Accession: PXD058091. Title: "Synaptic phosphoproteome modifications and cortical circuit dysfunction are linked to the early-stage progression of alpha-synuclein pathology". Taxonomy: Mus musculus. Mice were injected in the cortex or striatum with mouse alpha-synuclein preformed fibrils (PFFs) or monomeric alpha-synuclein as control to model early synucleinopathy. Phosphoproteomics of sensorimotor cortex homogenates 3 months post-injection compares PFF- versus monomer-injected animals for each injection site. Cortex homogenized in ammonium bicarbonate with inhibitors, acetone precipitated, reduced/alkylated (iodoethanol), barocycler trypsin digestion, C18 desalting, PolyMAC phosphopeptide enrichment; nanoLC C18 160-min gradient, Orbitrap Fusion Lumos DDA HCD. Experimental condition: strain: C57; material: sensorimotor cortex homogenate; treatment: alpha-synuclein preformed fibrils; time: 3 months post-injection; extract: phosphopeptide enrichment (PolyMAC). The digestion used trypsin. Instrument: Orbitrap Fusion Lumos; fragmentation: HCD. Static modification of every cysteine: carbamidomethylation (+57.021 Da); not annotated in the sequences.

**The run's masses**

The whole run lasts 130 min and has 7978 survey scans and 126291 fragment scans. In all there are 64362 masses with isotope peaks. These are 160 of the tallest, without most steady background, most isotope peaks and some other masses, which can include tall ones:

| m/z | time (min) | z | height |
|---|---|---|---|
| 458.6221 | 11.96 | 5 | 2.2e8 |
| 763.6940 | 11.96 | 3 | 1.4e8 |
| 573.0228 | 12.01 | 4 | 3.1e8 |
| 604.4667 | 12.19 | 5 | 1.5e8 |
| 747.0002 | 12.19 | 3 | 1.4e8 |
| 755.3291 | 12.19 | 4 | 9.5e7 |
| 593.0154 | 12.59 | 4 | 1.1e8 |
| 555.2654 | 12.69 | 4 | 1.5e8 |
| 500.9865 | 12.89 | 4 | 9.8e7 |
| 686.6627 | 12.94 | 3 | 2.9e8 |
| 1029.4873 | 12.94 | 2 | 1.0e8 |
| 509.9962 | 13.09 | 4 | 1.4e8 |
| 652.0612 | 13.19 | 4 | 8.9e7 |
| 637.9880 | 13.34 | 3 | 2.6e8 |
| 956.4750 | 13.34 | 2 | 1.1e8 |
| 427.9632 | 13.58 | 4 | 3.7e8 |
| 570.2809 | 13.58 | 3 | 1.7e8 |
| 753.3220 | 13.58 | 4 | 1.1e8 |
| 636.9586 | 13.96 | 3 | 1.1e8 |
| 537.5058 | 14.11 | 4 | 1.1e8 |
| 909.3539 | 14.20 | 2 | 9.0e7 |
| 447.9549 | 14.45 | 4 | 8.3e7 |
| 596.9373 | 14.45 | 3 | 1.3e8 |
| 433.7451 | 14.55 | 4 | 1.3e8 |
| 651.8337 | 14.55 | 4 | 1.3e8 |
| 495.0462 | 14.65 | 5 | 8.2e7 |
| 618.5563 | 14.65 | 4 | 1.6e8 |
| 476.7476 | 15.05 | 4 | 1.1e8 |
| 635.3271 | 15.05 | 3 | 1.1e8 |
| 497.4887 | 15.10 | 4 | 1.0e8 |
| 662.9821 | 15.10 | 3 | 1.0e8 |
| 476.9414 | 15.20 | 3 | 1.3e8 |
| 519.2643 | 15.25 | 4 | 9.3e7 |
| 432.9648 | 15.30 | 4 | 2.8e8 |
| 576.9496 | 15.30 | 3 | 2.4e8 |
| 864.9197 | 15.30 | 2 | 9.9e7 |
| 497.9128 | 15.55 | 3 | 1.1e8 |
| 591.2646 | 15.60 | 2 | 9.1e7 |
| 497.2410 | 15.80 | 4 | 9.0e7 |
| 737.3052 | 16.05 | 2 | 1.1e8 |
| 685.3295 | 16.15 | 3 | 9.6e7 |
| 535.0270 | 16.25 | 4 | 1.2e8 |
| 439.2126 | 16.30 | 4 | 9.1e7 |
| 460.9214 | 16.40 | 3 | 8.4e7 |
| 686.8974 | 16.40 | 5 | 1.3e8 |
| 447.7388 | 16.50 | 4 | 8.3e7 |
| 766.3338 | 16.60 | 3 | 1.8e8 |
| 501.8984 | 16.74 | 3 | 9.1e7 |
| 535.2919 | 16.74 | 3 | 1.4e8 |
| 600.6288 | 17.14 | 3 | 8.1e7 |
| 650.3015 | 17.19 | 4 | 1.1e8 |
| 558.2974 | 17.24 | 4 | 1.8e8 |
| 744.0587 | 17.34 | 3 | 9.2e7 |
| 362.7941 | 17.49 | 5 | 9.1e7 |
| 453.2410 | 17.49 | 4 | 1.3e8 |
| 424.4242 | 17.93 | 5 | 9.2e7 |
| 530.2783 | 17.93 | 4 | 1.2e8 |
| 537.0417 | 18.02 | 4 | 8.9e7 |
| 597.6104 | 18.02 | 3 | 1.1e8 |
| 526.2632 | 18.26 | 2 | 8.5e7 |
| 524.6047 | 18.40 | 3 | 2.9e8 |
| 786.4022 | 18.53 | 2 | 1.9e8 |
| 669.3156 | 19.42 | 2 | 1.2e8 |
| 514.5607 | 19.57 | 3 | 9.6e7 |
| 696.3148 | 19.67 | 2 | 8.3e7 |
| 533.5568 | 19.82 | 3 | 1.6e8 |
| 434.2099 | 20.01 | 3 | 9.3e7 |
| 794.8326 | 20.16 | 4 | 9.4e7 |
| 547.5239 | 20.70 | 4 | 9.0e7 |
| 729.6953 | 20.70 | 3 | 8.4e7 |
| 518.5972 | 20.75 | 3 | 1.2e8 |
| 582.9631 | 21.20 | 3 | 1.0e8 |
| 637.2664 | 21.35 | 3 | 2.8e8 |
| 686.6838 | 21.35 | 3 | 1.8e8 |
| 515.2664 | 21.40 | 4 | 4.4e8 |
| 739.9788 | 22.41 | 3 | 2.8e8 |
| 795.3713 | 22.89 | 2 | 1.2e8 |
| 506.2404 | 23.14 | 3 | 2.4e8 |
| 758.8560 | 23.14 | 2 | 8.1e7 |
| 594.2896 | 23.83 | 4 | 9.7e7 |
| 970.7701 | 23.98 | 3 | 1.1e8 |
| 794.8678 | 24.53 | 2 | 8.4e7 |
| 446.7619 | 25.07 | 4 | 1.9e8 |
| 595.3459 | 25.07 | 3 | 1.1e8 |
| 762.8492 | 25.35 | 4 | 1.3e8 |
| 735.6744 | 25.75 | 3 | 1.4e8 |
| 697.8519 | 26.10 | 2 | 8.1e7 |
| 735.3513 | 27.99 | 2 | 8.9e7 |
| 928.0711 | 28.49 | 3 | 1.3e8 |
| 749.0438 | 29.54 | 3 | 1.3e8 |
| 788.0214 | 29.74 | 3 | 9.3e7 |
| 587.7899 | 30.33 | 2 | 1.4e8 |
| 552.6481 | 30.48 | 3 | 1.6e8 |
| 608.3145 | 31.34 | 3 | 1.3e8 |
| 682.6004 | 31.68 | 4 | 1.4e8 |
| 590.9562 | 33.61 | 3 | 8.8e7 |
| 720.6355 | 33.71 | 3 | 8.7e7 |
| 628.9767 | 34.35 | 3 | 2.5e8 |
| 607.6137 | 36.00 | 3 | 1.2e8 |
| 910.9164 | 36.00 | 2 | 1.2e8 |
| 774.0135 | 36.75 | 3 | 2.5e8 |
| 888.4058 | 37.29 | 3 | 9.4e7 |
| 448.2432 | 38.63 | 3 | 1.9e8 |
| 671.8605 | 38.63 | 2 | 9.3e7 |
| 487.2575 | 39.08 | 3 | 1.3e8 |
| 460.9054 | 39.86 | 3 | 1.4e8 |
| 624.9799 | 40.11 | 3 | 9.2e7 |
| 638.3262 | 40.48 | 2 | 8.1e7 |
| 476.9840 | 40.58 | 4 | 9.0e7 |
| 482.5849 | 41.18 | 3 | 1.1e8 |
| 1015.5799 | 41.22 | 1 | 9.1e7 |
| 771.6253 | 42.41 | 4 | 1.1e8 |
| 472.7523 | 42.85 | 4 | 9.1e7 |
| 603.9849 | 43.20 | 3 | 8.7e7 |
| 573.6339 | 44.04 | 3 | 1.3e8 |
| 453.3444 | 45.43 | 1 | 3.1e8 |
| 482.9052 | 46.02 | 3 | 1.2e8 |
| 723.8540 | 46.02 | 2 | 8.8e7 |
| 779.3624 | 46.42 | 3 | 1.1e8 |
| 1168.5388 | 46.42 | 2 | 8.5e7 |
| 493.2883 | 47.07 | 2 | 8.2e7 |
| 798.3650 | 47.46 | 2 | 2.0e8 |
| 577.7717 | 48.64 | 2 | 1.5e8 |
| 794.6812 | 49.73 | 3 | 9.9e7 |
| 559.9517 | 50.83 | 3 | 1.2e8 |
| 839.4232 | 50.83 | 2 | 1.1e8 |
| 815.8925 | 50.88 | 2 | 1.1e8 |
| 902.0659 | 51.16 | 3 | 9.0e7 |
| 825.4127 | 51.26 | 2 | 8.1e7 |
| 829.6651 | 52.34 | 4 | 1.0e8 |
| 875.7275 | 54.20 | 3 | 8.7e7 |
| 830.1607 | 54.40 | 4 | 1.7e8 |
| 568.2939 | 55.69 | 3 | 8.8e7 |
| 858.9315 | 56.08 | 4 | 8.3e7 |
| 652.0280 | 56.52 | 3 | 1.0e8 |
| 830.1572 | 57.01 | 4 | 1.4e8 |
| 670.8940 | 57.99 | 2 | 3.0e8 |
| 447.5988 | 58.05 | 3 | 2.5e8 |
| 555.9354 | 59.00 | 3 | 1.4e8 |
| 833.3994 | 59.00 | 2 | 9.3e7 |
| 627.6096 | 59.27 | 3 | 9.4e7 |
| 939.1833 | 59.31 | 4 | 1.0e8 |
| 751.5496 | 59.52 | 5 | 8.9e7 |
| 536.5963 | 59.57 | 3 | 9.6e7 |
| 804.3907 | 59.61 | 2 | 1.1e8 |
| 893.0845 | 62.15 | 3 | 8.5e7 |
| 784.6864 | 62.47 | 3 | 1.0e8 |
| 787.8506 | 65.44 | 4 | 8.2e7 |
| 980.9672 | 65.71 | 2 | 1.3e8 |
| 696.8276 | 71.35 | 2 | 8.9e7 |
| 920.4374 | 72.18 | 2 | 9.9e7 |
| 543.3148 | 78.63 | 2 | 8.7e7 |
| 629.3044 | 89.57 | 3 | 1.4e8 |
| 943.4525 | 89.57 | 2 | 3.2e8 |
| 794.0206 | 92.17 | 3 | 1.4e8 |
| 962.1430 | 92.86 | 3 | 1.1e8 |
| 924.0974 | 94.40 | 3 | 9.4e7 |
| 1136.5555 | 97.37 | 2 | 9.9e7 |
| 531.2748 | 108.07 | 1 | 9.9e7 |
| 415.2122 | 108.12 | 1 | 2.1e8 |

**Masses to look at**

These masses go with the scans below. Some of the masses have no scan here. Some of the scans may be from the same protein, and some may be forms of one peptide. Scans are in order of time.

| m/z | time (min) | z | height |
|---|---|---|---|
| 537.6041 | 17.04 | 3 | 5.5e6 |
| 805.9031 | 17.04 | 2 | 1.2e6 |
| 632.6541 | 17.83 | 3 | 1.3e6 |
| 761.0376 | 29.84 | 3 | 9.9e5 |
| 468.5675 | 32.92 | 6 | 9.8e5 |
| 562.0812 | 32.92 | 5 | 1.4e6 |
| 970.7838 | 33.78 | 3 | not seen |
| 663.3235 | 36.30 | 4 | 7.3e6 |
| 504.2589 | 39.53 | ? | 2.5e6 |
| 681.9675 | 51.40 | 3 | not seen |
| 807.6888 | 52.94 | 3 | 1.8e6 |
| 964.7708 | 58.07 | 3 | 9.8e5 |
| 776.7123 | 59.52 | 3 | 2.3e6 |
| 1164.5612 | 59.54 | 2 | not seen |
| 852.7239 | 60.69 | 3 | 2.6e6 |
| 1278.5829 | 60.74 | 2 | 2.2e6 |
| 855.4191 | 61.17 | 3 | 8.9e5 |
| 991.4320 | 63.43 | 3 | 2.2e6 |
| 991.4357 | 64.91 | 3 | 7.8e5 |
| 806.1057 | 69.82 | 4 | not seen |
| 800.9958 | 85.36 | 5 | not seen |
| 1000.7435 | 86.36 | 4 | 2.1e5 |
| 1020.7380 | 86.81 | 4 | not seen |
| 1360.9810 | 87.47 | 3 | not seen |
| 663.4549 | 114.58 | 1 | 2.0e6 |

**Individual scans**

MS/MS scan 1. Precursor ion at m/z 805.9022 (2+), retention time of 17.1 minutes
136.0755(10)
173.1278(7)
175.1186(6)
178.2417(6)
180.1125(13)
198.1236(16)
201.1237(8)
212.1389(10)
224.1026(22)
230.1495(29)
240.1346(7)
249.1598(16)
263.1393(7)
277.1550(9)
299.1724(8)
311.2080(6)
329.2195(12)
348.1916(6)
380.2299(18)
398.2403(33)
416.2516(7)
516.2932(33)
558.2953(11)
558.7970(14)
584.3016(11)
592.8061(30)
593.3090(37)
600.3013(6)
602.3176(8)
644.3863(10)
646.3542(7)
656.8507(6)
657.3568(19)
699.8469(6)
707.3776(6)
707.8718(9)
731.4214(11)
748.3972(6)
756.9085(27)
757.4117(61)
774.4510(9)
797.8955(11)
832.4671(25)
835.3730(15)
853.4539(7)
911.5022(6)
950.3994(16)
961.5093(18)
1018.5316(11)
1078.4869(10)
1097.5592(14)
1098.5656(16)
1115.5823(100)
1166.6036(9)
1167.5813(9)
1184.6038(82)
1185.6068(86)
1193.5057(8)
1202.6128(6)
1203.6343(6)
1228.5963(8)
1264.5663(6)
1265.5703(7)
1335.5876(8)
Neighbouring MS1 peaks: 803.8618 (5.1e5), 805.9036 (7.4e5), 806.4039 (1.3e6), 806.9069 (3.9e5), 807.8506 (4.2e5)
Best hit: VTKS[Phospho]PGETSKPRPF
ID confidence: 0.99
Other possibilities: none close
From: NSFL1 cofactor p47 (Nsfl1c, Q9CZ44)
Peak labels: 173.1278 = a2, 201.1237 = b2, 212.1389 = int(TK-H2O), 230.1495 = int(TK), 263.1393 = y2, 311.2080 = b3-H2O, 329.2195 = b3, 398.2403 = b4-H3PO4, 516.2932 = y4, 558.2953 = y10++, 558.7970 = y10++ 13C, 592.8061 = y11-H3PO4++, 593.3090 = y11-H3PO4++ 13C, 600.3013 = int(PGETSK), 644.3863 = y5, 656.8507 = y12-H3PO4++, 707.3776 = y13-H3PO4++, 731.4214 = y6, 756.9085 = precursor-H3PO4++, 832.4671 = y7, 961.5093 = y8, 1018.5316 = y9, 1078.4869 = b10-NH3, 1098.5656 = y10-NH3, 1115.5823 = y10, 1184.6038 = y11-H3PO4, 1185.6068 = y11-H3PO4 13C, 1264.5663 = y11-H2O, 1265.5703 = y11-H2O 13C

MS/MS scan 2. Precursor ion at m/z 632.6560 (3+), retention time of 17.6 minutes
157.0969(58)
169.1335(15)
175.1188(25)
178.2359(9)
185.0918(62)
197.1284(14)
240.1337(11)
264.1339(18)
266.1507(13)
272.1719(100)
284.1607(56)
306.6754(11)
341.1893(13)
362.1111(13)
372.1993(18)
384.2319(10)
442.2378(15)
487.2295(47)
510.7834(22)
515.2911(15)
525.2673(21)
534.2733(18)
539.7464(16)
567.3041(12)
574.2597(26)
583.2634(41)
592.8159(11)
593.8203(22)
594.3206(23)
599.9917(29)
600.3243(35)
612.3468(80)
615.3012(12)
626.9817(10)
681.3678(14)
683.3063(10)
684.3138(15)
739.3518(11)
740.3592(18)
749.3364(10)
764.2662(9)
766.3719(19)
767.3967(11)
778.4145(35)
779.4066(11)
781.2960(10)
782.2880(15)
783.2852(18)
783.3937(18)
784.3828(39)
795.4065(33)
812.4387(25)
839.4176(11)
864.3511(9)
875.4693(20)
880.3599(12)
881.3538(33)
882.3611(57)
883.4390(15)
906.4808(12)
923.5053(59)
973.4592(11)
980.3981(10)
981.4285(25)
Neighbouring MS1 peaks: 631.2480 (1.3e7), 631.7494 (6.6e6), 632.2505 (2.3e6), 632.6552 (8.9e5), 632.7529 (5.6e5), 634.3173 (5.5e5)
Best hit: RTNPPTQKPPS[Phospho]PPVSGR
ID confidence: 0.99
Other possibilities: none close
From: Abl interactor 1 (Abi1, Q8CBW3)
Peak labels: 175.1188 = y1, 266.1507 = int(PVS-H2O), 284.1607 = int(PVS), 306.6754 = y6++, 341.1893 = y7-H3PO4++, 362.1111 = int(PPS[Phospho]), 372.1993 = b3, 487.2295 = y9++, 510.7834 = b9++, 515.2911 = y5, 593.8203 = b11-H3PO4++, 594.3206 = b11-H3PO4++ 13C, 599.9917 = precursor-H3PO4+++, 600.3243 = precursor-H3PO4+++ 13C, 612.3468 = y6, 615.3012 = y11++, 626.9817 = precursor-NH3+++, 681.3678 = y7-H3PO4, 778.4145 = y8-H3PO4, 795.4065 = b7, 812.4387 = b16-H3PO4++, 875.4693 = y9-H3PO4, 906.4808 = b8-NH3, 923.5053 = b8, 973.4592 = y9

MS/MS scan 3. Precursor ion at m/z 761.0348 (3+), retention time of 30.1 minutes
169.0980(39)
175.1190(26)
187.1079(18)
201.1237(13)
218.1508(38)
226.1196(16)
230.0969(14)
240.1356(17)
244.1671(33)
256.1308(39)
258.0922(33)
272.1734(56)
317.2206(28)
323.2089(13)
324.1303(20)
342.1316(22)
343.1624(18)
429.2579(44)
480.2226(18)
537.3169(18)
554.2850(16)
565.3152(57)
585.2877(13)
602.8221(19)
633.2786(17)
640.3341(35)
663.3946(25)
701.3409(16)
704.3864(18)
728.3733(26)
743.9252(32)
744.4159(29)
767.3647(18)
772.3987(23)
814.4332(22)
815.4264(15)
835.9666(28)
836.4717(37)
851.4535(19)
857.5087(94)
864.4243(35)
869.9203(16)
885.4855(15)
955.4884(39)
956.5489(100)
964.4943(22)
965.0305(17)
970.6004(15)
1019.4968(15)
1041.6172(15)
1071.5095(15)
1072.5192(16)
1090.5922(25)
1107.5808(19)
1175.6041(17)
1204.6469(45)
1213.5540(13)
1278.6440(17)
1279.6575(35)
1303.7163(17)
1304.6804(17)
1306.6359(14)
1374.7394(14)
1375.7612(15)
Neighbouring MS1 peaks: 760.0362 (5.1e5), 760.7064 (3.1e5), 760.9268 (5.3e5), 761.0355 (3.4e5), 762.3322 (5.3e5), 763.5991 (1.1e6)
Best hit: PASPCPSPGPGHALPPKPPS[Phospho]PR
ID confidence: 0.99
Other possibilities: none close
From: MAP7 domain-containing protein 1 (Map7d1, A2AJI0)
Peak labels: 169.0980 = b2, 175.1190 = y1, 256.1308 = b3, 272.1734 = y2, 323.2089 = int(PPK), 429.2579 = y8-H3PO4++, 633.2786 = y5, 663.3946 = y6-H3PO4, 743.9252 = y15-H3PO4++, 835.9666 = y17-H3PO4++, 836.4717 = y17-H3PO4++ 13C, 857.5087 = y8-H3PO4, 955.4884 = y8, 1041.6172 = y10-H3PO4, 1213.5540 = b13

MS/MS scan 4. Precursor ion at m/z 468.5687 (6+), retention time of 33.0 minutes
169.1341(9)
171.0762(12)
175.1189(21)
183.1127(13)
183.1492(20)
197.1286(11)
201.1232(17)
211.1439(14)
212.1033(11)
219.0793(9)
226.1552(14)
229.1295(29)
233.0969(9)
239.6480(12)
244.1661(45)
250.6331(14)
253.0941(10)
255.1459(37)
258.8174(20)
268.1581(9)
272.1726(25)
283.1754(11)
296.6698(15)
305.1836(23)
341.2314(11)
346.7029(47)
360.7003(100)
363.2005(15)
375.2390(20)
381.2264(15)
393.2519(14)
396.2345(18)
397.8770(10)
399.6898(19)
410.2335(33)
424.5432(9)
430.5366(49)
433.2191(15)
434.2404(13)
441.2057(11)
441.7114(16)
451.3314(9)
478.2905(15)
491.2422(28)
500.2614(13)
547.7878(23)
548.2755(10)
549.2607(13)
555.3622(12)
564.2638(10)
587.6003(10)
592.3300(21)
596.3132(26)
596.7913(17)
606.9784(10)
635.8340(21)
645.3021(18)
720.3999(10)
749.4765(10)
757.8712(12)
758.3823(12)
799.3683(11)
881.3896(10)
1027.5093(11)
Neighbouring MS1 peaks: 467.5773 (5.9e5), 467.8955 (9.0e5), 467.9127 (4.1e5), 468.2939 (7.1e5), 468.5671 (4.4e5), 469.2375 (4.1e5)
Best hit: RLAHGGQVNLDMEDHRDEDFVKPK
ID confidence: 0.90
Other possibilities: none close
From: NSFL1 cofactor p47 (Nsfl1c, Q9CZ44)
Peak labels: 226.1552 = y2-H2O, 239.6480 = b4++, 244.1661 = y2, 268.1581 = b5++, 296.6698 = b6++, 341.2314 = b3, 360.7003 = b7++, 375.2390 = int(FVK), 410.2335 = b8++, 478.2905 = b4, 549.2607 = y13+++, 587.6003 = y14+++, 592.3300 = b6, 635.8340 = y10++, 720.3999 = b7, 757.8712 = y12++

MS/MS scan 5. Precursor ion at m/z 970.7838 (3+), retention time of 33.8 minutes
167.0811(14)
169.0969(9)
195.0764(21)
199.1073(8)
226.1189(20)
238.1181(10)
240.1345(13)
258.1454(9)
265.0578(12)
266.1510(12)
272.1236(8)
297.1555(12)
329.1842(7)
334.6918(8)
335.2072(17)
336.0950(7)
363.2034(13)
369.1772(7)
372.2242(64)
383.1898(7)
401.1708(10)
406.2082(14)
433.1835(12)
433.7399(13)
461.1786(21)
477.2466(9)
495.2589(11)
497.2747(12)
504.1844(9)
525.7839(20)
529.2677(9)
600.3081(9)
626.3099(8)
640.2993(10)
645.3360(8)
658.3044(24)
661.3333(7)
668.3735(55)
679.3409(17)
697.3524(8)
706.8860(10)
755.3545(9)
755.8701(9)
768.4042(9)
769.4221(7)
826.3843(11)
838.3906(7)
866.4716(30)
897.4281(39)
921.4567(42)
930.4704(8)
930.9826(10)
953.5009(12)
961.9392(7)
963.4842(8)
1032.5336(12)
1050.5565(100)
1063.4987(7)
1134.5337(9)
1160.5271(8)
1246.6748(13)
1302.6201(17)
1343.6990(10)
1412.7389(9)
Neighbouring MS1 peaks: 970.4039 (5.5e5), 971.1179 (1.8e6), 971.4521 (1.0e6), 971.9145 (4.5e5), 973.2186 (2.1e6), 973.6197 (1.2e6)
Best hit: AAEEKEPAAPAS[Phospho]PAPS[Phospho]PVPSPTPAQPQK
ID confidence: 0.99
Other possibilities: none close
From: MAP7 domain-containing protein 1 (Map7d1, A2AJI0)
Peak labels: 169.0969 = int(PA), 199.1073 = int(PT), 226.1189 = int(QP), 240.1345 = int(PAA), 258.1454 = y2-NH3, 265.0578 = int(S[Phospho]P), 266.1510 = int(PAP), 272.1236 = b3, 297.1555 = int(PAQ), 334.6918 = y6++, 336.0950 = int(PAS[Phospho]), 369.1772 = b7-H2O++, 372.2242 = y3, 383.1898 = int(PSPT), 401.1708 = b4, 433.7399 = y8++, 461.1786 = int(PS[Phospho]PV), 477.2466 = y9++, 495.2589 = int(PTPAQ), 504.1844 = int(PAS[Phospho]PA), 525.7839 = y10++, 529.2677 = b5, 640.2993 = b6-H2O, 658.3044 = b6, 668.3735 = y6, 706.8860 = y14-H3PO4++, 755.3545 = b7, 755.8701 = y14++, 769.4221 = y7, 826.3843 = b8, 866.4716 = y8, 897.4281 = b9, 953.5009 = y9, 1032.5336 = y10-H2O, 1050.5565 = y10, 1134.5337 = b12-H3PO4, 1246.6748 = y12, 1302.6201 = b14-H3PO4, 1412.7389 = y14-H3PO4

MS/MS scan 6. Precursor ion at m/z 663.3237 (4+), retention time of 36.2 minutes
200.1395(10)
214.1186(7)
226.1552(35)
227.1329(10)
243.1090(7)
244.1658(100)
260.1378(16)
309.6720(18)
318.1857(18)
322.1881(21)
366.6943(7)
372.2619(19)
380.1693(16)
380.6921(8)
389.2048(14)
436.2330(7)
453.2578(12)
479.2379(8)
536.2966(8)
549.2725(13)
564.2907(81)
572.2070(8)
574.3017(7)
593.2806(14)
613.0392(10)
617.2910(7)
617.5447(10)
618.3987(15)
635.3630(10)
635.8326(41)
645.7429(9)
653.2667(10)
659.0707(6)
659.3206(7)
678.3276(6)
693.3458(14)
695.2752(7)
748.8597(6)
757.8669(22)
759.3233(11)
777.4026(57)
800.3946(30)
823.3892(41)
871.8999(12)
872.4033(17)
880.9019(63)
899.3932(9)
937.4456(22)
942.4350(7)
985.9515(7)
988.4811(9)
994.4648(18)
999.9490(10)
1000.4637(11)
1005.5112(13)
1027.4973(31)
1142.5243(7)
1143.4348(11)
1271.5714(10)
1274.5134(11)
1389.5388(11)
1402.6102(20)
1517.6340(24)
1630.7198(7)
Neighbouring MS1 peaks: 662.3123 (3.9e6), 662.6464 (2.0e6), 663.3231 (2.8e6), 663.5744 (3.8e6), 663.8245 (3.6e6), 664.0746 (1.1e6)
Compared with scan 4, this peptide measures about 156.10 Da lighter. The peaks in common include scan 4's y2, y10++ and y12++. Shifted by that mass: that scan's b4 to 322.1881 (b3 here), b6 to 436.2330 (b5 here), b7 to 564.2907 (b6 here).
Best hit: LAHGGQVNLDMEDHRDEDFVKPK
ID confidence: 0.99
Other possibilities: none close
From: NSFL1 cofactor p47 (Nsfl1c, Q9CZ44)
Peak labels: 214.1186 = int(VN), 226.1552 = y2-H2O, 243.1090 = int(GGQ), 244.1658 = y2, 322.1881 = b3, 372.2619 = y3, 380.1693 = int(HGGQ), 380.6921 = b8-NH3++, 389.2048 = b8++, 436.2330 = b5, 536.2966 = a6, 564.2907 = b6, 617.2910 = y21++++, 617.5447 = y21++++ 13C, 618.3987 = y5, 635.8326 = y10++, 659.0707 = precursor-NH3++++, 659.3206 = precursor-NH3++++ 13C, 693.3458 = y11++, 748.8597 = y12-H2O++, 757.8669 = y12++, 777.4026 = b8, 823.3892 = y13++, 871.8999 = y14-H2O++, 872.4033 = y14-H2O++ 13C, 880.9019 = y14++, 937.4456 = y15++, 985.9515 = y16-NH3++, 988.4811 = b10-NH3, 994.4648 = y16++, 1005.5112 = b10

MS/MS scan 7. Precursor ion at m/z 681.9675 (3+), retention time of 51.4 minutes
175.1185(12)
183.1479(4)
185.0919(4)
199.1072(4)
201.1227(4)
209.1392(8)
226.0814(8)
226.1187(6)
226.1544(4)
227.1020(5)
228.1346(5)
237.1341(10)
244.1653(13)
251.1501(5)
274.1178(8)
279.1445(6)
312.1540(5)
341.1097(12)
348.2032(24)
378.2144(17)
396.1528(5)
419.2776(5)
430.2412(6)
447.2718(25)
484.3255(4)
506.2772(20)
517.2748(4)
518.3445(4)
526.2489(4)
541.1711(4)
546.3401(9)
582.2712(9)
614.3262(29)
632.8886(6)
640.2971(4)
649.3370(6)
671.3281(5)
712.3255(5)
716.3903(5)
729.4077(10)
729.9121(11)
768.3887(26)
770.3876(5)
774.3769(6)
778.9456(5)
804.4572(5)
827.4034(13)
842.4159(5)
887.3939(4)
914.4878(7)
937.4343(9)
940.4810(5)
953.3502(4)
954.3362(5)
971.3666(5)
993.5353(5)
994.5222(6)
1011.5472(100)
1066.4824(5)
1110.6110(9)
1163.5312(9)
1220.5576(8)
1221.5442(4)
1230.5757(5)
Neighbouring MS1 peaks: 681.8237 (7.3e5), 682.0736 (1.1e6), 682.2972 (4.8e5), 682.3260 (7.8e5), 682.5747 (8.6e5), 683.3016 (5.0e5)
Best hit: INSVSSQFS[Phospho]DGPMPSPSAR
ID confidence: 0.50
Other possibilities: INSVS[Phospho]SQFSDGPMPSPSAR, 0.15; INSVSS[Phospho]QFSDGPMPSPSAR, 0.15; INS[Phospho]VSSQFSDGPMPSPSAR, 0.10
The doubt is over which residue is modified.
From: Receptor-type tyrosine-protein phosphatase N2 (Ptprn2, P80560)
Peak labels for the first candidate: 175.1185 = y1, 228.1346 = b2, 430.2412 = y4, 517.2748 = y5, 614.3262 = y6, 842.4159 = y8

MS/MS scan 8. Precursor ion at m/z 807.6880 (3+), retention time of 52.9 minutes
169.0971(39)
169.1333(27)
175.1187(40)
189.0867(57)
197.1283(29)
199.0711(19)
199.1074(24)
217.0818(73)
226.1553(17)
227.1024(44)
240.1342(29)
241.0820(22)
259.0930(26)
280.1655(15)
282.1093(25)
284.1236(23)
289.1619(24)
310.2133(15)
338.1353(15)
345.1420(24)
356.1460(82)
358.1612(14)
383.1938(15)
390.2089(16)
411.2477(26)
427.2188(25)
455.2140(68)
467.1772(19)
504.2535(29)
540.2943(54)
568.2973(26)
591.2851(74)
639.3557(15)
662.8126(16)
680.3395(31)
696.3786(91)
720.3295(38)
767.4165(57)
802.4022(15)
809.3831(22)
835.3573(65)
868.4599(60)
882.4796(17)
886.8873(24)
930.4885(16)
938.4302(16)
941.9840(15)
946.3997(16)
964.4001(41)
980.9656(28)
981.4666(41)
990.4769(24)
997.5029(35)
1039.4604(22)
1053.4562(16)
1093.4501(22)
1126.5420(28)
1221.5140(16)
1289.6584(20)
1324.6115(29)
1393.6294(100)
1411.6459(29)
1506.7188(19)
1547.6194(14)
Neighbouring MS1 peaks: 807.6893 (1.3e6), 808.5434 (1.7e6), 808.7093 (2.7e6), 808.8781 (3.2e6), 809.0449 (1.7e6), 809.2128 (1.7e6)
Best hit: SEQPEEVLSS[Phospho]EEETAGVEHVR
ID confidence: 0.95
Other possibilities: none close
From: Receptor-type tyrosine-protein phosphatase N2 (Ptprn2, P80560)
Peak labels: 175.1187 = y1, 189.0867 = a2, 199.0711 = b2-H2O, 217.0818 = b2, 338.1353 = int(PEE-H2O), 345.1420 = b3, 356.1460 = int(PEE), 358.1612 = int(EEV), 411.2477 = y3, 455.2140 = int(PEEV), 540.2943 = y4, 568.2973 = int(PEEVL), 639.3557 = y5, 662.8126 = y12-H3PO4++, 696.3786 = y6, 767.4165 = y7, 868.4599 = y8, 981.4666 = b9-H2O, 997.5029 = y9, 1126.5420 = y10, 1324.6115 = y12-H3PO4, 1411.6459 = y13-H3PO4

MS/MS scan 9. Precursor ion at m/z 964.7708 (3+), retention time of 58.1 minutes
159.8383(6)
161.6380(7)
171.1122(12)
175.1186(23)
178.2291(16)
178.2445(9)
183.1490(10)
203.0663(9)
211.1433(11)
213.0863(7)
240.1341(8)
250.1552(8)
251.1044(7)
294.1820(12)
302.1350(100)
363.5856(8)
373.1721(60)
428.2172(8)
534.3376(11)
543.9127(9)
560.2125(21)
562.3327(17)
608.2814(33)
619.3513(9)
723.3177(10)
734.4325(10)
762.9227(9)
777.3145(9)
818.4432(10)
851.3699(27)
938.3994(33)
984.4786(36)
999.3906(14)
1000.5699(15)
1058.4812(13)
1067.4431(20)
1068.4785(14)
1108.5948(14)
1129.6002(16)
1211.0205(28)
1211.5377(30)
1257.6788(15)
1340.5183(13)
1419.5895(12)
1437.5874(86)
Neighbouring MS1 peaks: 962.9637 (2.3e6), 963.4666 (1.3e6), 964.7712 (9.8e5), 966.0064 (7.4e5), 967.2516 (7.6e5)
Best hit: SDVAVPLTLHGYSDPGSEESGADCSVSR
ID confidence: 0.90
Other possibilities: none close
From: MAP6 domain-containing protein 1 (Map6d1, Q14BB9)
Peak labels: 171.1122 = int(VA), 175.1186 = y1, 183.1490 = int(PL-CO), 203.0663 = b2, 211.1433 = int(PL), 213.0863 = int(DP), 251.1044 = int(YS), 302.1350 = b3, 373.1721 = b4, 562.3327 = int(PLTLH), 608.2814 = y5, 777.3145 = y7-NH3, 851.3699 = y8, 938.3994 = y9, 1067.4431 = y10, 1419.5895 = y14-H2O, 1437.5874 = y14

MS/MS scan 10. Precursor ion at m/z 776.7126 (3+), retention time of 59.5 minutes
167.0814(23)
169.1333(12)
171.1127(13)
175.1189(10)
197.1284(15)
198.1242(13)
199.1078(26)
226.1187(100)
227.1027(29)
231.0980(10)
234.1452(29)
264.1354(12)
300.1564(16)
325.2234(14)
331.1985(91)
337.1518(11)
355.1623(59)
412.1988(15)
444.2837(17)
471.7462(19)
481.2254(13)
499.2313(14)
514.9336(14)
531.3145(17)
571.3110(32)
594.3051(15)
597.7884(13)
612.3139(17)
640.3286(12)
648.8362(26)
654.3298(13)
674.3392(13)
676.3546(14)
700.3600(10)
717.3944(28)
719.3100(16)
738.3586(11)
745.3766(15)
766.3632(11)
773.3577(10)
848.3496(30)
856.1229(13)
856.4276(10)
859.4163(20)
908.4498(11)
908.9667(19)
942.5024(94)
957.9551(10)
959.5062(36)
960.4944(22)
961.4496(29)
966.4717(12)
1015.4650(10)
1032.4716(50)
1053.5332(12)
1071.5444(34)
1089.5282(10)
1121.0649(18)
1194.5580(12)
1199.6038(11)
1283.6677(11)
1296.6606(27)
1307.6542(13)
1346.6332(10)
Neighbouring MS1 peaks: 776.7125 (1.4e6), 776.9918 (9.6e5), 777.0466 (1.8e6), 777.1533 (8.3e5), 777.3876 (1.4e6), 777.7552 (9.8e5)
Best hit: DSMQKEELAPQEPQWSLPSK
ID confidence: 0.99
Other possibilities: none close
From: MAP7 domain-containing protein 1 (Map7d1, A2AJI0)
Peak labels: 234.1452 = y2, 331.1985 = y3, 337.1518 = int(PQE-H2O), 355.1623 = int(PQE), 412.1988 = int(PQW), 444.2837 = y4, 481.2254 = b8++, 499.2313 = int(PQWS), 531.3145 = y5, 612.3139 = int(PQWSL), 640.3286 = y11-NH3++, 648.8362 = y11++, 700.3600 = y6-NH3, 717.3944 = y6, 719.3100 = b6, 848.3496 = b7, 942.5024 = y8, 1032.4716 = b9, 1053.5332 = y9-H2O, 1071.5444 = y9, 1199.6038 = y10, 1296.6606 = y11

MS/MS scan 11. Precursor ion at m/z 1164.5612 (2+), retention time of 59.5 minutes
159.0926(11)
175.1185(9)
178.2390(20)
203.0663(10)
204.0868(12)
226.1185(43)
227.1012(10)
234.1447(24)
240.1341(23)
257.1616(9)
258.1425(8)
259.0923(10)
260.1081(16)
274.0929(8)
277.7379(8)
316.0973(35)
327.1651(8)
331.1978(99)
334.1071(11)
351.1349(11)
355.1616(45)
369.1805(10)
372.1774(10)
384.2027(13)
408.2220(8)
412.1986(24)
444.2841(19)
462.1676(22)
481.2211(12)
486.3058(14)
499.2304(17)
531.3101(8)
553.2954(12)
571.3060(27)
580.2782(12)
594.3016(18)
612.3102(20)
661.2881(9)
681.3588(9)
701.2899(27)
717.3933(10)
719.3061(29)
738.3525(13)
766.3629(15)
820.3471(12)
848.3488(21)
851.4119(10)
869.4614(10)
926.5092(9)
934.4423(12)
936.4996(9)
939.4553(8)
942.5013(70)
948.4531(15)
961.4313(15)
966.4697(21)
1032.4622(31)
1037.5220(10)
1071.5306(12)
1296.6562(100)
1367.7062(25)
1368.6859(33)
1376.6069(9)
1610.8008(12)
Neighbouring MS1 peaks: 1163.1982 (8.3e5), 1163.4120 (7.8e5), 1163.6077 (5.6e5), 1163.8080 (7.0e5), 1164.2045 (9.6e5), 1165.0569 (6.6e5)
The same neutral mass as scan 10, at another charge and at about the same time. Shared peaks include that scan's y2, y3, y4, y5, y6, y8, y9 and y11.
Best hit: DSMQKEELAPQEPQWSLPSK
ID confidence: 0.99
Other possibilities: none close
From: MAP7 domain-containing protein 1 (Map7d1, A2AJI0)
Peak labels: 159.0926 = immonium W, 203.0663 = b2, 226.1185 = int(PQ), 227.1012 = int(EP), 234.1447 = y2, 240.1341 = int(KE-H2O), 257.1616 = int(QK), 258.1425 = int(KE), 259.0923 = int(EE), 260.1081 = int(MQ), 316.0973 = b3-H2O, 331.1978 = y3, 334.1071 = b3, 355.1616 = int(PQE), 372.1774 = int(EEL), 412.1986 = int(PQW), 444.2841 = y4, 462.1676 = b4, 499.2304 = int(PQWS), 531.3101 = y5, 612.3102 = int(PQWSL), 701.2899 = b6-H2O, 717.3933 = y6, 719.3061 = b6, 820.3471 = a7, 848.3488 = b7, 942.5013 = y8, 961.4313 = b8, 1032.4622 = b9, 1071.5306 = y9, 1296.6562 = y11, 1367.7062 = y12

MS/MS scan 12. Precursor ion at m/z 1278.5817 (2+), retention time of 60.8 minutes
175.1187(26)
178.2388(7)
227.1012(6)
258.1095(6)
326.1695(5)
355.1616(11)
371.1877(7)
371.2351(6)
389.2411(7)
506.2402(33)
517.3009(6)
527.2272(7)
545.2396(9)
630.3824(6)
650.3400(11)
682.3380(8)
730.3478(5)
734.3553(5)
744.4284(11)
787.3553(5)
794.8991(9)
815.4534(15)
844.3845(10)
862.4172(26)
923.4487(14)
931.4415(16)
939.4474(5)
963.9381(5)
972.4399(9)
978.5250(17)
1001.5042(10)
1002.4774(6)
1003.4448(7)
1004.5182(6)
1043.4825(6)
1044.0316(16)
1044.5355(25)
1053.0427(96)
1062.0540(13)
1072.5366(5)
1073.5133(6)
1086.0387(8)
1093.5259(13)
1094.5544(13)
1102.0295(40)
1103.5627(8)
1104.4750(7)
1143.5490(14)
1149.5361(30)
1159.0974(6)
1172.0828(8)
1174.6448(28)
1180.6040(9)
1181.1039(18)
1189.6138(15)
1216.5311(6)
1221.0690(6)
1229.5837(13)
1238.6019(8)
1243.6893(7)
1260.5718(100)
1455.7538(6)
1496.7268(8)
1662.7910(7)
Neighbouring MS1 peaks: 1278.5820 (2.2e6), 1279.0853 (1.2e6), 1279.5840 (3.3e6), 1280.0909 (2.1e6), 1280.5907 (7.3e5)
Best hit: ATT[Phospho]PPNQGRPDS[Phospho]PVYANLQELK
ID confidence: 0.95
Other possibilities: none close
From: Rho GTPase-activating protein 12 (Arhgap12, Q8C0D4)
Peak labels: 371.2351 = y3-H2O, 389.2411 = y3, 517.3009 = y4, 630.3824 = y5, 650.3400 = int(PPNQGR), 744.4284 = y6, 815.4534 = y7, 939.4474 = y16-NH3++, 978.5250 = y8, 1003.4448 = b9, 1004.5182 = y18-H3PO4++, 1053.0427 = y19-H3PO4++, 1093.5259 = y19-NH3++, 1102.0295 = y19++, 1143.5490 = y20-H3PO4++, 1174.6448 = y10, 1229.5837 = precursor-H3PO4++, 1243.6893 = y11-H3PO4, 1455.7538 = y13-H3PO4

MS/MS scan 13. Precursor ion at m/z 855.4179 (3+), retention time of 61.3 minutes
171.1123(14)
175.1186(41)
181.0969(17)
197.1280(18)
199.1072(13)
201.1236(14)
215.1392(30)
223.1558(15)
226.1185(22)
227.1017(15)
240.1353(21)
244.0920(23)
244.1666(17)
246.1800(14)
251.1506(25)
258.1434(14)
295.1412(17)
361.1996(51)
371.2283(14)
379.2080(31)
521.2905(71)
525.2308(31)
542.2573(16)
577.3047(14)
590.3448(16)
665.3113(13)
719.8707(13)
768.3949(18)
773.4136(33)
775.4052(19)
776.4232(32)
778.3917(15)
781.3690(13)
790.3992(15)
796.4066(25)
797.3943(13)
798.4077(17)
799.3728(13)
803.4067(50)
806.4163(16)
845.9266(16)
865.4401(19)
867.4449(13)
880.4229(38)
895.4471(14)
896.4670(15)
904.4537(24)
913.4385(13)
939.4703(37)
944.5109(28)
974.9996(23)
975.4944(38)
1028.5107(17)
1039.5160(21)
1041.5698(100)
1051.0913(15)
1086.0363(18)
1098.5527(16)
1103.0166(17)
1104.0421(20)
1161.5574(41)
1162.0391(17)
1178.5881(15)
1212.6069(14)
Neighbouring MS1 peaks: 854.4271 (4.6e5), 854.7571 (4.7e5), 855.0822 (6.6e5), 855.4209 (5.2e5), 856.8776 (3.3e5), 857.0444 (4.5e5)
Best hit: HLQPTPEPQS[Phospho]PTEPPAWGSSIVK selected as M+1
ID confidence: 0.90
Other possibilities: HLQPTPEPQSPT[Phospho]EPPAWGSSIVK selected as M+1, 0.05
The doubt is over which residue is modified.
From: DENN domain-containing protein 4C (Dennd4c, A6H8H2)
Peak labels for the first candidate: 215.1392 = y4-NH3++, 223.1558 = a2, 246.1800 = y2, 251.1506 = b2, 361.1996 = b3-H2O, 379.2080 = b3, 521.2905 = y10++, 577.3047 = b5, 590.3448 = y6, 775.4052 = a7, 776.4232 = y7, 803.4067 = b7, 896.4670 = y17-H3PO4++, 944.5109 = y9, 1028.5107 = b9, 1041.5698 = y10

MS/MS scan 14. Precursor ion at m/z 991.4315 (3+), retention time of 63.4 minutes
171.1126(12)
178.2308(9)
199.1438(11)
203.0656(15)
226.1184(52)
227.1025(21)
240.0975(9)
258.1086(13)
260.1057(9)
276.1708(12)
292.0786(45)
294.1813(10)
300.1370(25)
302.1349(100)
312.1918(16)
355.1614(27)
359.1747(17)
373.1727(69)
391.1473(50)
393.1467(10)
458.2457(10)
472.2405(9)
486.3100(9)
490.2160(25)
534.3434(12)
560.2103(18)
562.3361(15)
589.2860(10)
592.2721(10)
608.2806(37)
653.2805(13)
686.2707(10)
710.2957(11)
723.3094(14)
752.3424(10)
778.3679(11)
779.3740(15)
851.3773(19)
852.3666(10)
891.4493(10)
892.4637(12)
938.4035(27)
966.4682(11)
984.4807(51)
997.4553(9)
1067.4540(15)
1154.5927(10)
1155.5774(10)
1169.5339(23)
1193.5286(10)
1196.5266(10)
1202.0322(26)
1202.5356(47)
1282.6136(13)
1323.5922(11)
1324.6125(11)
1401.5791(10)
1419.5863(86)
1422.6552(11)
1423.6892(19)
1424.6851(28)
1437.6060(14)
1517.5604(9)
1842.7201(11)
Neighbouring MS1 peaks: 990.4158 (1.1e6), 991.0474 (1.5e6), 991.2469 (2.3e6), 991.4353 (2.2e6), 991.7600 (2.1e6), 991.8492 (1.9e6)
Against scan 9, the neutral mass is about 79.98 Da heavier. Shared peaks include that scan's b2, b3, b4, y5, y8, y9 and y10. Shifted by that mass: scan 9's y14 to 1517.5604.
Best hit: SDVAVPLTLHGYSDPGS[Phospho]EESGADCSVSR
ID confidence: 0.85
Other possibilities: none close
From: MAP6 domain-containing protein 1 (Map6d1, Q14BB9)
Peak labels: 203.0656 = b2, 294.1813 = int(PLT-H2O), 302.1349 = b3, 312.1918 = int(PLT), 355.1614 = b4-H2O, 373.1727 = b4, 472.2405 = b5, 562.3361 = int(PLTLH), 608.2806 = y5, 710.2957 = y14-H3PO4++, 723.3094 = y6, 851.3773 = y8, 938.4035 = y9, 1067.4540 = y10, 1202.0322 = y23-H3PO4++, 1202.5356 = y23-H3PO4++ 13C, 1419.5863 = y14-H3PO4, 1517.5604 = y14

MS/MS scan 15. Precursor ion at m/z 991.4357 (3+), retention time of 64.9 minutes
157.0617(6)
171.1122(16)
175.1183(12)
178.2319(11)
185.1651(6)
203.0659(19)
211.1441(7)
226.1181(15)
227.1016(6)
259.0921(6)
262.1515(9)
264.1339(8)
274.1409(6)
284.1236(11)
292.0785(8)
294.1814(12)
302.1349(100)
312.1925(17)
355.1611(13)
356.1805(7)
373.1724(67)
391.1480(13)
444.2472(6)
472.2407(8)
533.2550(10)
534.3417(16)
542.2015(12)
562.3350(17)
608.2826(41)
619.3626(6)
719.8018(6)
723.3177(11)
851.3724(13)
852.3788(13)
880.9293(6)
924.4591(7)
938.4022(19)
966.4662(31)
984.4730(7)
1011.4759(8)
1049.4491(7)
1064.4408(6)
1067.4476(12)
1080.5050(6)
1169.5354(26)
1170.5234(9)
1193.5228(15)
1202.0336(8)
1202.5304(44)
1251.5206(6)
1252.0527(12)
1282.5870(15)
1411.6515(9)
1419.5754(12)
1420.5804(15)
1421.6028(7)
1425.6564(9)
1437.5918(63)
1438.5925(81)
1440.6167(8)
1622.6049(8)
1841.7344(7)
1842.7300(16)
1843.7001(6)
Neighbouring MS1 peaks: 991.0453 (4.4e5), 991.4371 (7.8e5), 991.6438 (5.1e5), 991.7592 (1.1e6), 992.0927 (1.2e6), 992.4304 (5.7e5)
Same precursor as scan 14. A modification may sit on another residue here, which would move the fragments between the two sites. The peaks in common include scan 14's b2, b3, b4, b5, y5, y8, y9 and y10.
Best hit: SDVAVPLTLHGYS[Phospho]DPGSEESGADCSVSR
ID confidence: 0.60
Other possibilities: SDVAVPLT[Phospho]LHGYSDPGSEESGADCSVSR, 0.25
The doubt is over which residue is modified.
From: MAP6 domain-containing protein 1 (Map6d1, Q14BB9)
Peak labels for the first candidate: 171.1122 = int(VA), 175.1183 = y1, 203.0659 = b2, 211.1441 = int(PL), 259.0921 = int(EE), 262.1515 = y2, 274.1409 = a3, 284.1236 = b3-H2O, 294.1814 = int(PLT-H2O), 302.1349 = b3, 312.1925 = int(PLT), 355.1611 = b4-H2O, 373.1724 = b4, 444.2472 = a5, 472.2407 = b5, 562.3350 = int(PLTLH), 608.2826 = y5, 851.3724 = y8, 852.3788 = y8 13C, 938.4022 = y9, 1067.4476 = y10, 1202.0336 = y23-H3PO4++, 1419.5754 = y14-H2O, 1420.5804 = y14-H2O 13C, 1437.5918 = y14, 1438.5925 = y14 13C, 1841.7344 = y18-H3PO4

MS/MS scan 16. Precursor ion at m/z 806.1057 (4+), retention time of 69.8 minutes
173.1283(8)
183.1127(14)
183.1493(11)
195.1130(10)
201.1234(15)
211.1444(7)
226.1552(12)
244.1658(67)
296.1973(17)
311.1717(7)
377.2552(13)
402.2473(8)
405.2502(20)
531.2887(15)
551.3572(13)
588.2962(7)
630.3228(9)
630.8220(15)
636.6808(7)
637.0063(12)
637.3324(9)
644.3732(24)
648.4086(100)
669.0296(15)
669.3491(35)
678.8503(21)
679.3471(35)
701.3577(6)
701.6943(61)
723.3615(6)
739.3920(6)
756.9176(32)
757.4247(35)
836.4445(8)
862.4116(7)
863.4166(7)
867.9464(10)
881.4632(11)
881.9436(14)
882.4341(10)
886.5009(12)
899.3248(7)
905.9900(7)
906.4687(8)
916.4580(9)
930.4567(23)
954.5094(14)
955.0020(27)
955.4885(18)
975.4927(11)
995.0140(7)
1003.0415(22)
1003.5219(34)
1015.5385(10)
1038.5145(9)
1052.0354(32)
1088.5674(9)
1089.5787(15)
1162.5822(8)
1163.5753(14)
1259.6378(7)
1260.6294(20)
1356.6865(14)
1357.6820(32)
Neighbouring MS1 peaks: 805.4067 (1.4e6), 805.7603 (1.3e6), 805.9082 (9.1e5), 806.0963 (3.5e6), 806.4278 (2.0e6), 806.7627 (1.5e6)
Best hit: S[Phospho]VVNS[Phospho]PHHSTQSDTCPLAQEEILEINR
ID confidence: 0.25
Other possibilities: SVVNS[Phospho]PHHS[Phospho]TQSDTCPLAQEEILEINR, 0.05; SVVNS[Phospho]PHHSTQS[Phospho]DTCPLAQEEILEINR, 0.05; S[Phospho]VVNSPHHS[Phospho]TQSDTCPLAQEEILEINR, 0.05
The doubt is over which residue is modified.
From: Voltage-gated potassium channel KCNC1 (Kcnc1, P15388), if the peptide is right
Peak labels for the first candidate: 402.2473 = y3, 531.2887 = y4, 644.3732 = y5, 886.5009 = y7, 899.3248 = b15++, 1015.5385 = y8

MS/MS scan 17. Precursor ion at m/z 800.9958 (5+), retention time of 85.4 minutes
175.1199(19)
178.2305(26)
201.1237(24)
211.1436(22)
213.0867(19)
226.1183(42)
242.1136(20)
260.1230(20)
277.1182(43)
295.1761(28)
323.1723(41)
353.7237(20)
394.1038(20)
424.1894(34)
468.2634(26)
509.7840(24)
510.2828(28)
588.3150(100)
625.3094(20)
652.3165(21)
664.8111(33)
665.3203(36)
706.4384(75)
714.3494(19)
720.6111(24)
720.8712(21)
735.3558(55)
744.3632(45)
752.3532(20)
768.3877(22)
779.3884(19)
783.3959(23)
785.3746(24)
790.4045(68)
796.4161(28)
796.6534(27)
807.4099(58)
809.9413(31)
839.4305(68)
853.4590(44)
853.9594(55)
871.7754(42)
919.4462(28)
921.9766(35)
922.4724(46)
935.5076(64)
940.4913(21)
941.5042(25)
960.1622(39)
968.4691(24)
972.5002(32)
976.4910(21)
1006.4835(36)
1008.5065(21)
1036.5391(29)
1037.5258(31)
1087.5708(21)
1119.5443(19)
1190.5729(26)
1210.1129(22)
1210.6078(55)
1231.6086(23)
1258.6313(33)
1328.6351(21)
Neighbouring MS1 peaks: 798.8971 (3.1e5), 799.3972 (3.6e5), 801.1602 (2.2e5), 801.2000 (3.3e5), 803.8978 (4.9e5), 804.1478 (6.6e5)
Best hit: IPQEPRPSPEGDPSPPPPPTPMSALVPDT[Phospho]PPDTPPALK selected as M+1
ID confidence: 0.55
Other possibilities: none close
From: MAP7 domain-containing protein 1 (Map7d1, A2AJI0), if the peptide is right
Peak labels: 211.1436 = b2, 468.2634 = y9++, 509.7840 = y10-H3PO4++, 510.2828 = y10-H3PO4++ 13C, 652.3165 = b12++, 664.8111 = y12++, 714.3494 = y13++, 735.3558 = b14-H2O++, 744.3632 = b14++, 935.5076 = y9, 1037.5258 = b20++, 1328.6351 = y12

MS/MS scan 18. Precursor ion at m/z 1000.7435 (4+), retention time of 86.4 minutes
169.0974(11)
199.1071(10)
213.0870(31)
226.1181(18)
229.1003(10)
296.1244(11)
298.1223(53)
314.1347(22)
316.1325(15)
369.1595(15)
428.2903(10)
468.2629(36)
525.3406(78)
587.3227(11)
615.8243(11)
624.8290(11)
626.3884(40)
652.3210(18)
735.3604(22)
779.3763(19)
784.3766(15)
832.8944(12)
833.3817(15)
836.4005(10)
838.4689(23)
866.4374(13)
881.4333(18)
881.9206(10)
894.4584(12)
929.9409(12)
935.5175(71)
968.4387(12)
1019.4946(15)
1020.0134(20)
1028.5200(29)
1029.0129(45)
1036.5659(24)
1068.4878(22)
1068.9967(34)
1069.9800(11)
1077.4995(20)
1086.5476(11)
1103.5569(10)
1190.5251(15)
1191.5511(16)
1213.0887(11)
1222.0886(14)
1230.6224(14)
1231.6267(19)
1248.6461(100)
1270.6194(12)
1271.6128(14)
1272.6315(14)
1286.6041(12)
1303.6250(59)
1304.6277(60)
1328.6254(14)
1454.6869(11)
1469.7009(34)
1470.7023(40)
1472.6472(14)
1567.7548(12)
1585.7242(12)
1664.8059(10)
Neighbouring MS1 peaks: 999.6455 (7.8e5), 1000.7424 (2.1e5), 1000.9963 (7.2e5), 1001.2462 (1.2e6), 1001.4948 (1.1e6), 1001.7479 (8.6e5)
Best hit: IPQEPRPSPEGDPS[Phospho]PPPPPTPMSALVPDTPPDTPPALK
ID confidence: 0.80
Other possibilities: IPQEPRPSPEGDPSPPPPPT[Phospho]PMSALVPDTPPDTPPALK, 0.05
The doubt is over which residue is modified.
From: MAP7 domain-containing protein 1 (Map7d1, A2AJI0)
Peak labels for the first candidate: 169.0974 = int(PA), 199.1071 = int(PT), 213.0870 = int(DP), 226.1181 = int(PQ), 229.1003 = int(PM), 296.1244 = int(SPE-H2O), 298.1223 = int(PMS-H2O), 314.1347 = int(SPE), 316.1325 = int(PMS), 428.2903 = y4, 468.2629 = y9++, 525.3406 = y5, 587.3227 = int(PPPPPT), 615.8243 = y12-H2O++, 624.8290 = y12++, 626.3884 = y6, 652.3210 = b12++, 735.3604 = b14-H3PO4++, 838.4689 = y8, 935.5175 = y9, 1028.5200 = b20-H3PO4++, 1029.0129 = b20-H3PO4++ 13C, 1036.5659 = y10, 1068.4878 = b20-H2O++, 1068.9967 = b20-NH3++, 1077.4995 = b20++, 1191.5511 = b22++, 1230.6224 = y12-H2O, 1231.6267 = y12-NH3, 1248.6461 = y12, 1286.6041 = b12-NH3, 1303.6250 = b12, 1304.6277 = b12 13C, 1469.7009 = b14-H3PO4, 1470.7023 = b14-H3PO4 13C

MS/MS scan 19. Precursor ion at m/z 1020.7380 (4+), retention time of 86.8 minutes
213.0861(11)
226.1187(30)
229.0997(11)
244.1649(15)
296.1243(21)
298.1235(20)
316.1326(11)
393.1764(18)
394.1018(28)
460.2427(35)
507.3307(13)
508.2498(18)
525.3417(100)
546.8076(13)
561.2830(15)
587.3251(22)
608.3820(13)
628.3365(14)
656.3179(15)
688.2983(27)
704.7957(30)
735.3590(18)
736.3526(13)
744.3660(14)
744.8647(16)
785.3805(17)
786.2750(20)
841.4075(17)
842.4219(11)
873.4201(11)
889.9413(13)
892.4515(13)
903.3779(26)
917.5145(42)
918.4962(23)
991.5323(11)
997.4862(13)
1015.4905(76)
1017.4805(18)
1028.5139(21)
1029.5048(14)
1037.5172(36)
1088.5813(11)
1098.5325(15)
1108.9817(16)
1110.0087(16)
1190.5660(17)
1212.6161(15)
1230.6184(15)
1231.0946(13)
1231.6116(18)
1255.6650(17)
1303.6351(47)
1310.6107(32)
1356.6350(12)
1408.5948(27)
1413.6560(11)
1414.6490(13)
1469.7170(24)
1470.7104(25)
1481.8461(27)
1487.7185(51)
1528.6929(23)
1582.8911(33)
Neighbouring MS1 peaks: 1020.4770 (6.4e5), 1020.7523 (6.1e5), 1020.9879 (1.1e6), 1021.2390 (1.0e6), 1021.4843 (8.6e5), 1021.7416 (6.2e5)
Best hit: IPQEPRPSPEGDPSPPPPPTPMSALVPDT[Phospho]PPDT[Phospho]PPALK
ID confidence: 0.90
Other possibilities: none close
From: MAP7 domain-containing protein 1 (Map7d1, A2AJI0)
Peak labels: 213.0861 = int(DP), 226.1187 = int(PQ), 229.0997 = int(PM), 298.1235 = int(PMS-H2O), 316.1326 = int(PMS), 394.1018 = int(PDT[Phospho]), 508.2498 = y9++, 525.3417 = y5, 587.3251 = int(PPPPPT), 608.3820 = y6-H3PO4, 704.7957 = y12++, 735.3590 = b14-H2O++, 744.3660 = b14++, 744.8647 = b14++ 13C, 841.4075 = b16++, 889.9413 = b17++, 917.5145 = y9-H3PO4, 997.4862 = y9-H2O, 1015.4905 = y9, 1028.5139 = b20-H2O++, 1037.5172 = b20++, 1098.5325 = y10-H3PO4, 1303.6351 = b12, 1310.6107 = y12-H3PO4, 1408.5948 = y12, 1469.7170 = b14-H2O, 1470.7104 = b14-H2O 13C, 1487.7185 = b14

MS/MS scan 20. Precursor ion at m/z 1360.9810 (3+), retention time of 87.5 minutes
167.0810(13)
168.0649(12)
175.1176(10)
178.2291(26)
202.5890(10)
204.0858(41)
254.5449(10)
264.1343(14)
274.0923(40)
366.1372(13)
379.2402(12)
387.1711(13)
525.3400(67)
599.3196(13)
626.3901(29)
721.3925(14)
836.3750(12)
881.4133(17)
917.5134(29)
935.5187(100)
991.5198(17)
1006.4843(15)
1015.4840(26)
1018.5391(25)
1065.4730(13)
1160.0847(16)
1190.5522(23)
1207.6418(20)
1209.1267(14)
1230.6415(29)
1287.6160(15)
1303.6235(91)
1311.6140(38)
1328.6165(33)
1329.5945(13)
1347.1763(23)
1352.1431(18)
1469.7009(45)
Best hit: IPQEPRPSPEGDPS[Phospho]PPPPPTPMSALVPDT[Phospho]PPDTPPALK selected as M+1
ID confidence: 0.45
Other possibilities: IPQEPRPSPEGDPSPPPPPT[Phospho]PMSALVPDT[Phospho]PPDTPPALK selected as M+1, 0.10
The doubt is over which residue is modified.
From: MAP7 domain-containing protein 1 (Map7d1, A2AJI0), if the peptide is right
Peak labels for the first candidate: 387.1711 = int(PMSA), 525.3400 = y5, 599.3196 = int(PMSALV), 626.3901 = y6, 721.3925 = b6, 881.4133 = b16++, 917.5134 = y9-H2O, 935.5187 = y9, 1018.5391 = y10-H3PO4, 1160.0847 = y22++, 1230.6415 = y12-H3PO4, 1303.6235 = b12, 1328.6165 = y12, 1469.7009 = b14-H3PO4

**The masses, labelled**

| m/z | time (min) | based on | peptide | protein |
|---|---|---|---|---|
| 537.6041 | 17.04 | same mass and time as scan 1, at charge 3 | VTKS[Phospho]PGETSKPRPF | Nsfl1c |
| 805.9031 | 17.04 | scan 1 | VTKS[Phospho]PGETSKPRPF | Nsfl1c |
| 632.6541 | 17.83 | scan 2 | RTNPPTQKPPS[Phospho]PPVSGR | Abi1 |
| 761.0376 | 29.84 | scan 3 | PASPCPSPGPGHALPPKPPS[Phospho]PR | Map7d1 |
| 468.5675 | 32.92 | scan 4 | RLAHGGQVNLDMEDHRDEDFVKPK | Nsfl1c |
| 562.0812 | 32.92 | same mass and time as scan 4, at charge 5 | RLAHGGQVNLDMEDHRDEDFVKPK | Nsfl1c |
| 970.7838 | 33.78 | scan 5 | AAEEKEPAAPAS[Phospho]PAPS[Phospho]PVPSPTPAQPQK | Map7d1 |
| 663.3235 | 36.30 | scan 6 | LAHGGQVNLDMEDHRDEDFVKPK | Nsfl1c |
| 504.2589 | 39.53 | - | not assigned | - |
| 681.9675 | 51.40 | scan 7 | INSVSSQFS[Phospho]DGPMPSPSAR (site uncertain) | Ptprn2 |
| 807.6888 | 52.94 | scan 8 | SEQPEEVLSS[Phospho]EEETAGVEHVR | Ptprn2 |
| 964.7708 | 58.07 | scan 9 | SDVAVPLTLHGYSDPGSEESGADCSVSR | Map6d1 |
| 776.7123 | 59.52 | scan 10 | DSMQKEELAPQEPQWSLPSK | Map7d1 |
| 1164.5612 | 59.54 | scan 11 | DSMQKEELAPQEPQWSLPSK | Map7d1 |
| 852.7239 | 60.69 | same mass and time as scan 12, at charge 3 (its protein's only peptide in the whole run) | ATT[Phospho]PPNQGRPDS[Phospho]PVYANLQELK | Arhgap12 (rests on one peptide) |
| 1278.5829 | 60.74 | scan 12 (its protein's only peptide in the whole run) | ATT[Phospho]PPNQGRPDS[Phospho]PVYANLQELK | Arhgap12 (rests on one peptide) |
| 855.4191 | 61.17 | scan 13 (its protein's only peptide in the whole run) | HLQPTPEPQS[Phospho]PTEPPAWGSSIVK selected as M+1 (site uncertain) | Dennd4c (rests on one peptide) |
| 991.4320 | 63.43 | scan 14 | SDVAVPLTLHGYSDPGS[Phospho]EESGADCSVSR | Map6d1 |
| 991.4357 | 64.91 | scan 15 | SDVAVPLTLHGYS[Phospho]DPGSEESGADCSVSR (site uncertain) | Map6d1 |
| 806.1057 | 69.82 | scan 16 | S[Phospho]VVNS[Phospho]PHHSTQSDTCPLAQEEILEINR (only a guess) | Kcnc1, if the peptide is right |
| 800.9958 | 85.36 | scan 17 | IPQEPRPSPEGDPSPPPPPTPMSALVPDT[Phospho]PPDTPPALK selected as M+1 (uncertain) | Map7d1, if the peptide is right |
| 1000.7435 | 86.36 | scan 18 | IPQEPRPSPEGDPS[Phospho]PPPPPTPMSALVPDTPPDTPPALK (site uncertain) | Map7d1 |
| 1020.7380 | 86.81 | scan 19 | IPQEPRPSPEGDPSPPPPPTPMSALVPDT[Phospho]PPDT[Phospho]PPALK | Map7d1 |
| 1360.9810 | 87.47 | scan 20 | IPQEPRPSPEGDPS[Phospho]PPPPPTPMSALVPDT[Phospho]PPDTPPALK selected as M+1 (only a guess) | Map7d1, if the peptide is right |
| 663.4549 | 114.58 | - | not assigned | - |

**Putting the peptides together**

- Scans 1, 4 and 6: 3 peptides of NSFL1 cofactor p47 (Nsfl1c, Q9CZ44). These scans cover residues 137-150 and 224-247 of its 370 residues.
- Scans 3, 5, 10, 11, 18 and 19: 4 peptides of MAP7 domain-containing protein 1 (Map7d1, A2AJI0). These scans cover residues 21-58, 477-498, 533-560 and 764-783 of its 846 residues. Scans 17 and 20 may belong here too.
- Scans 7 and 8: 2 peptides of Receptor-type tyrosine-protein phosphatase N2 (Ptprn2, P80560). These scans cover residues 414-434 and 676-694 of its 1001 residues.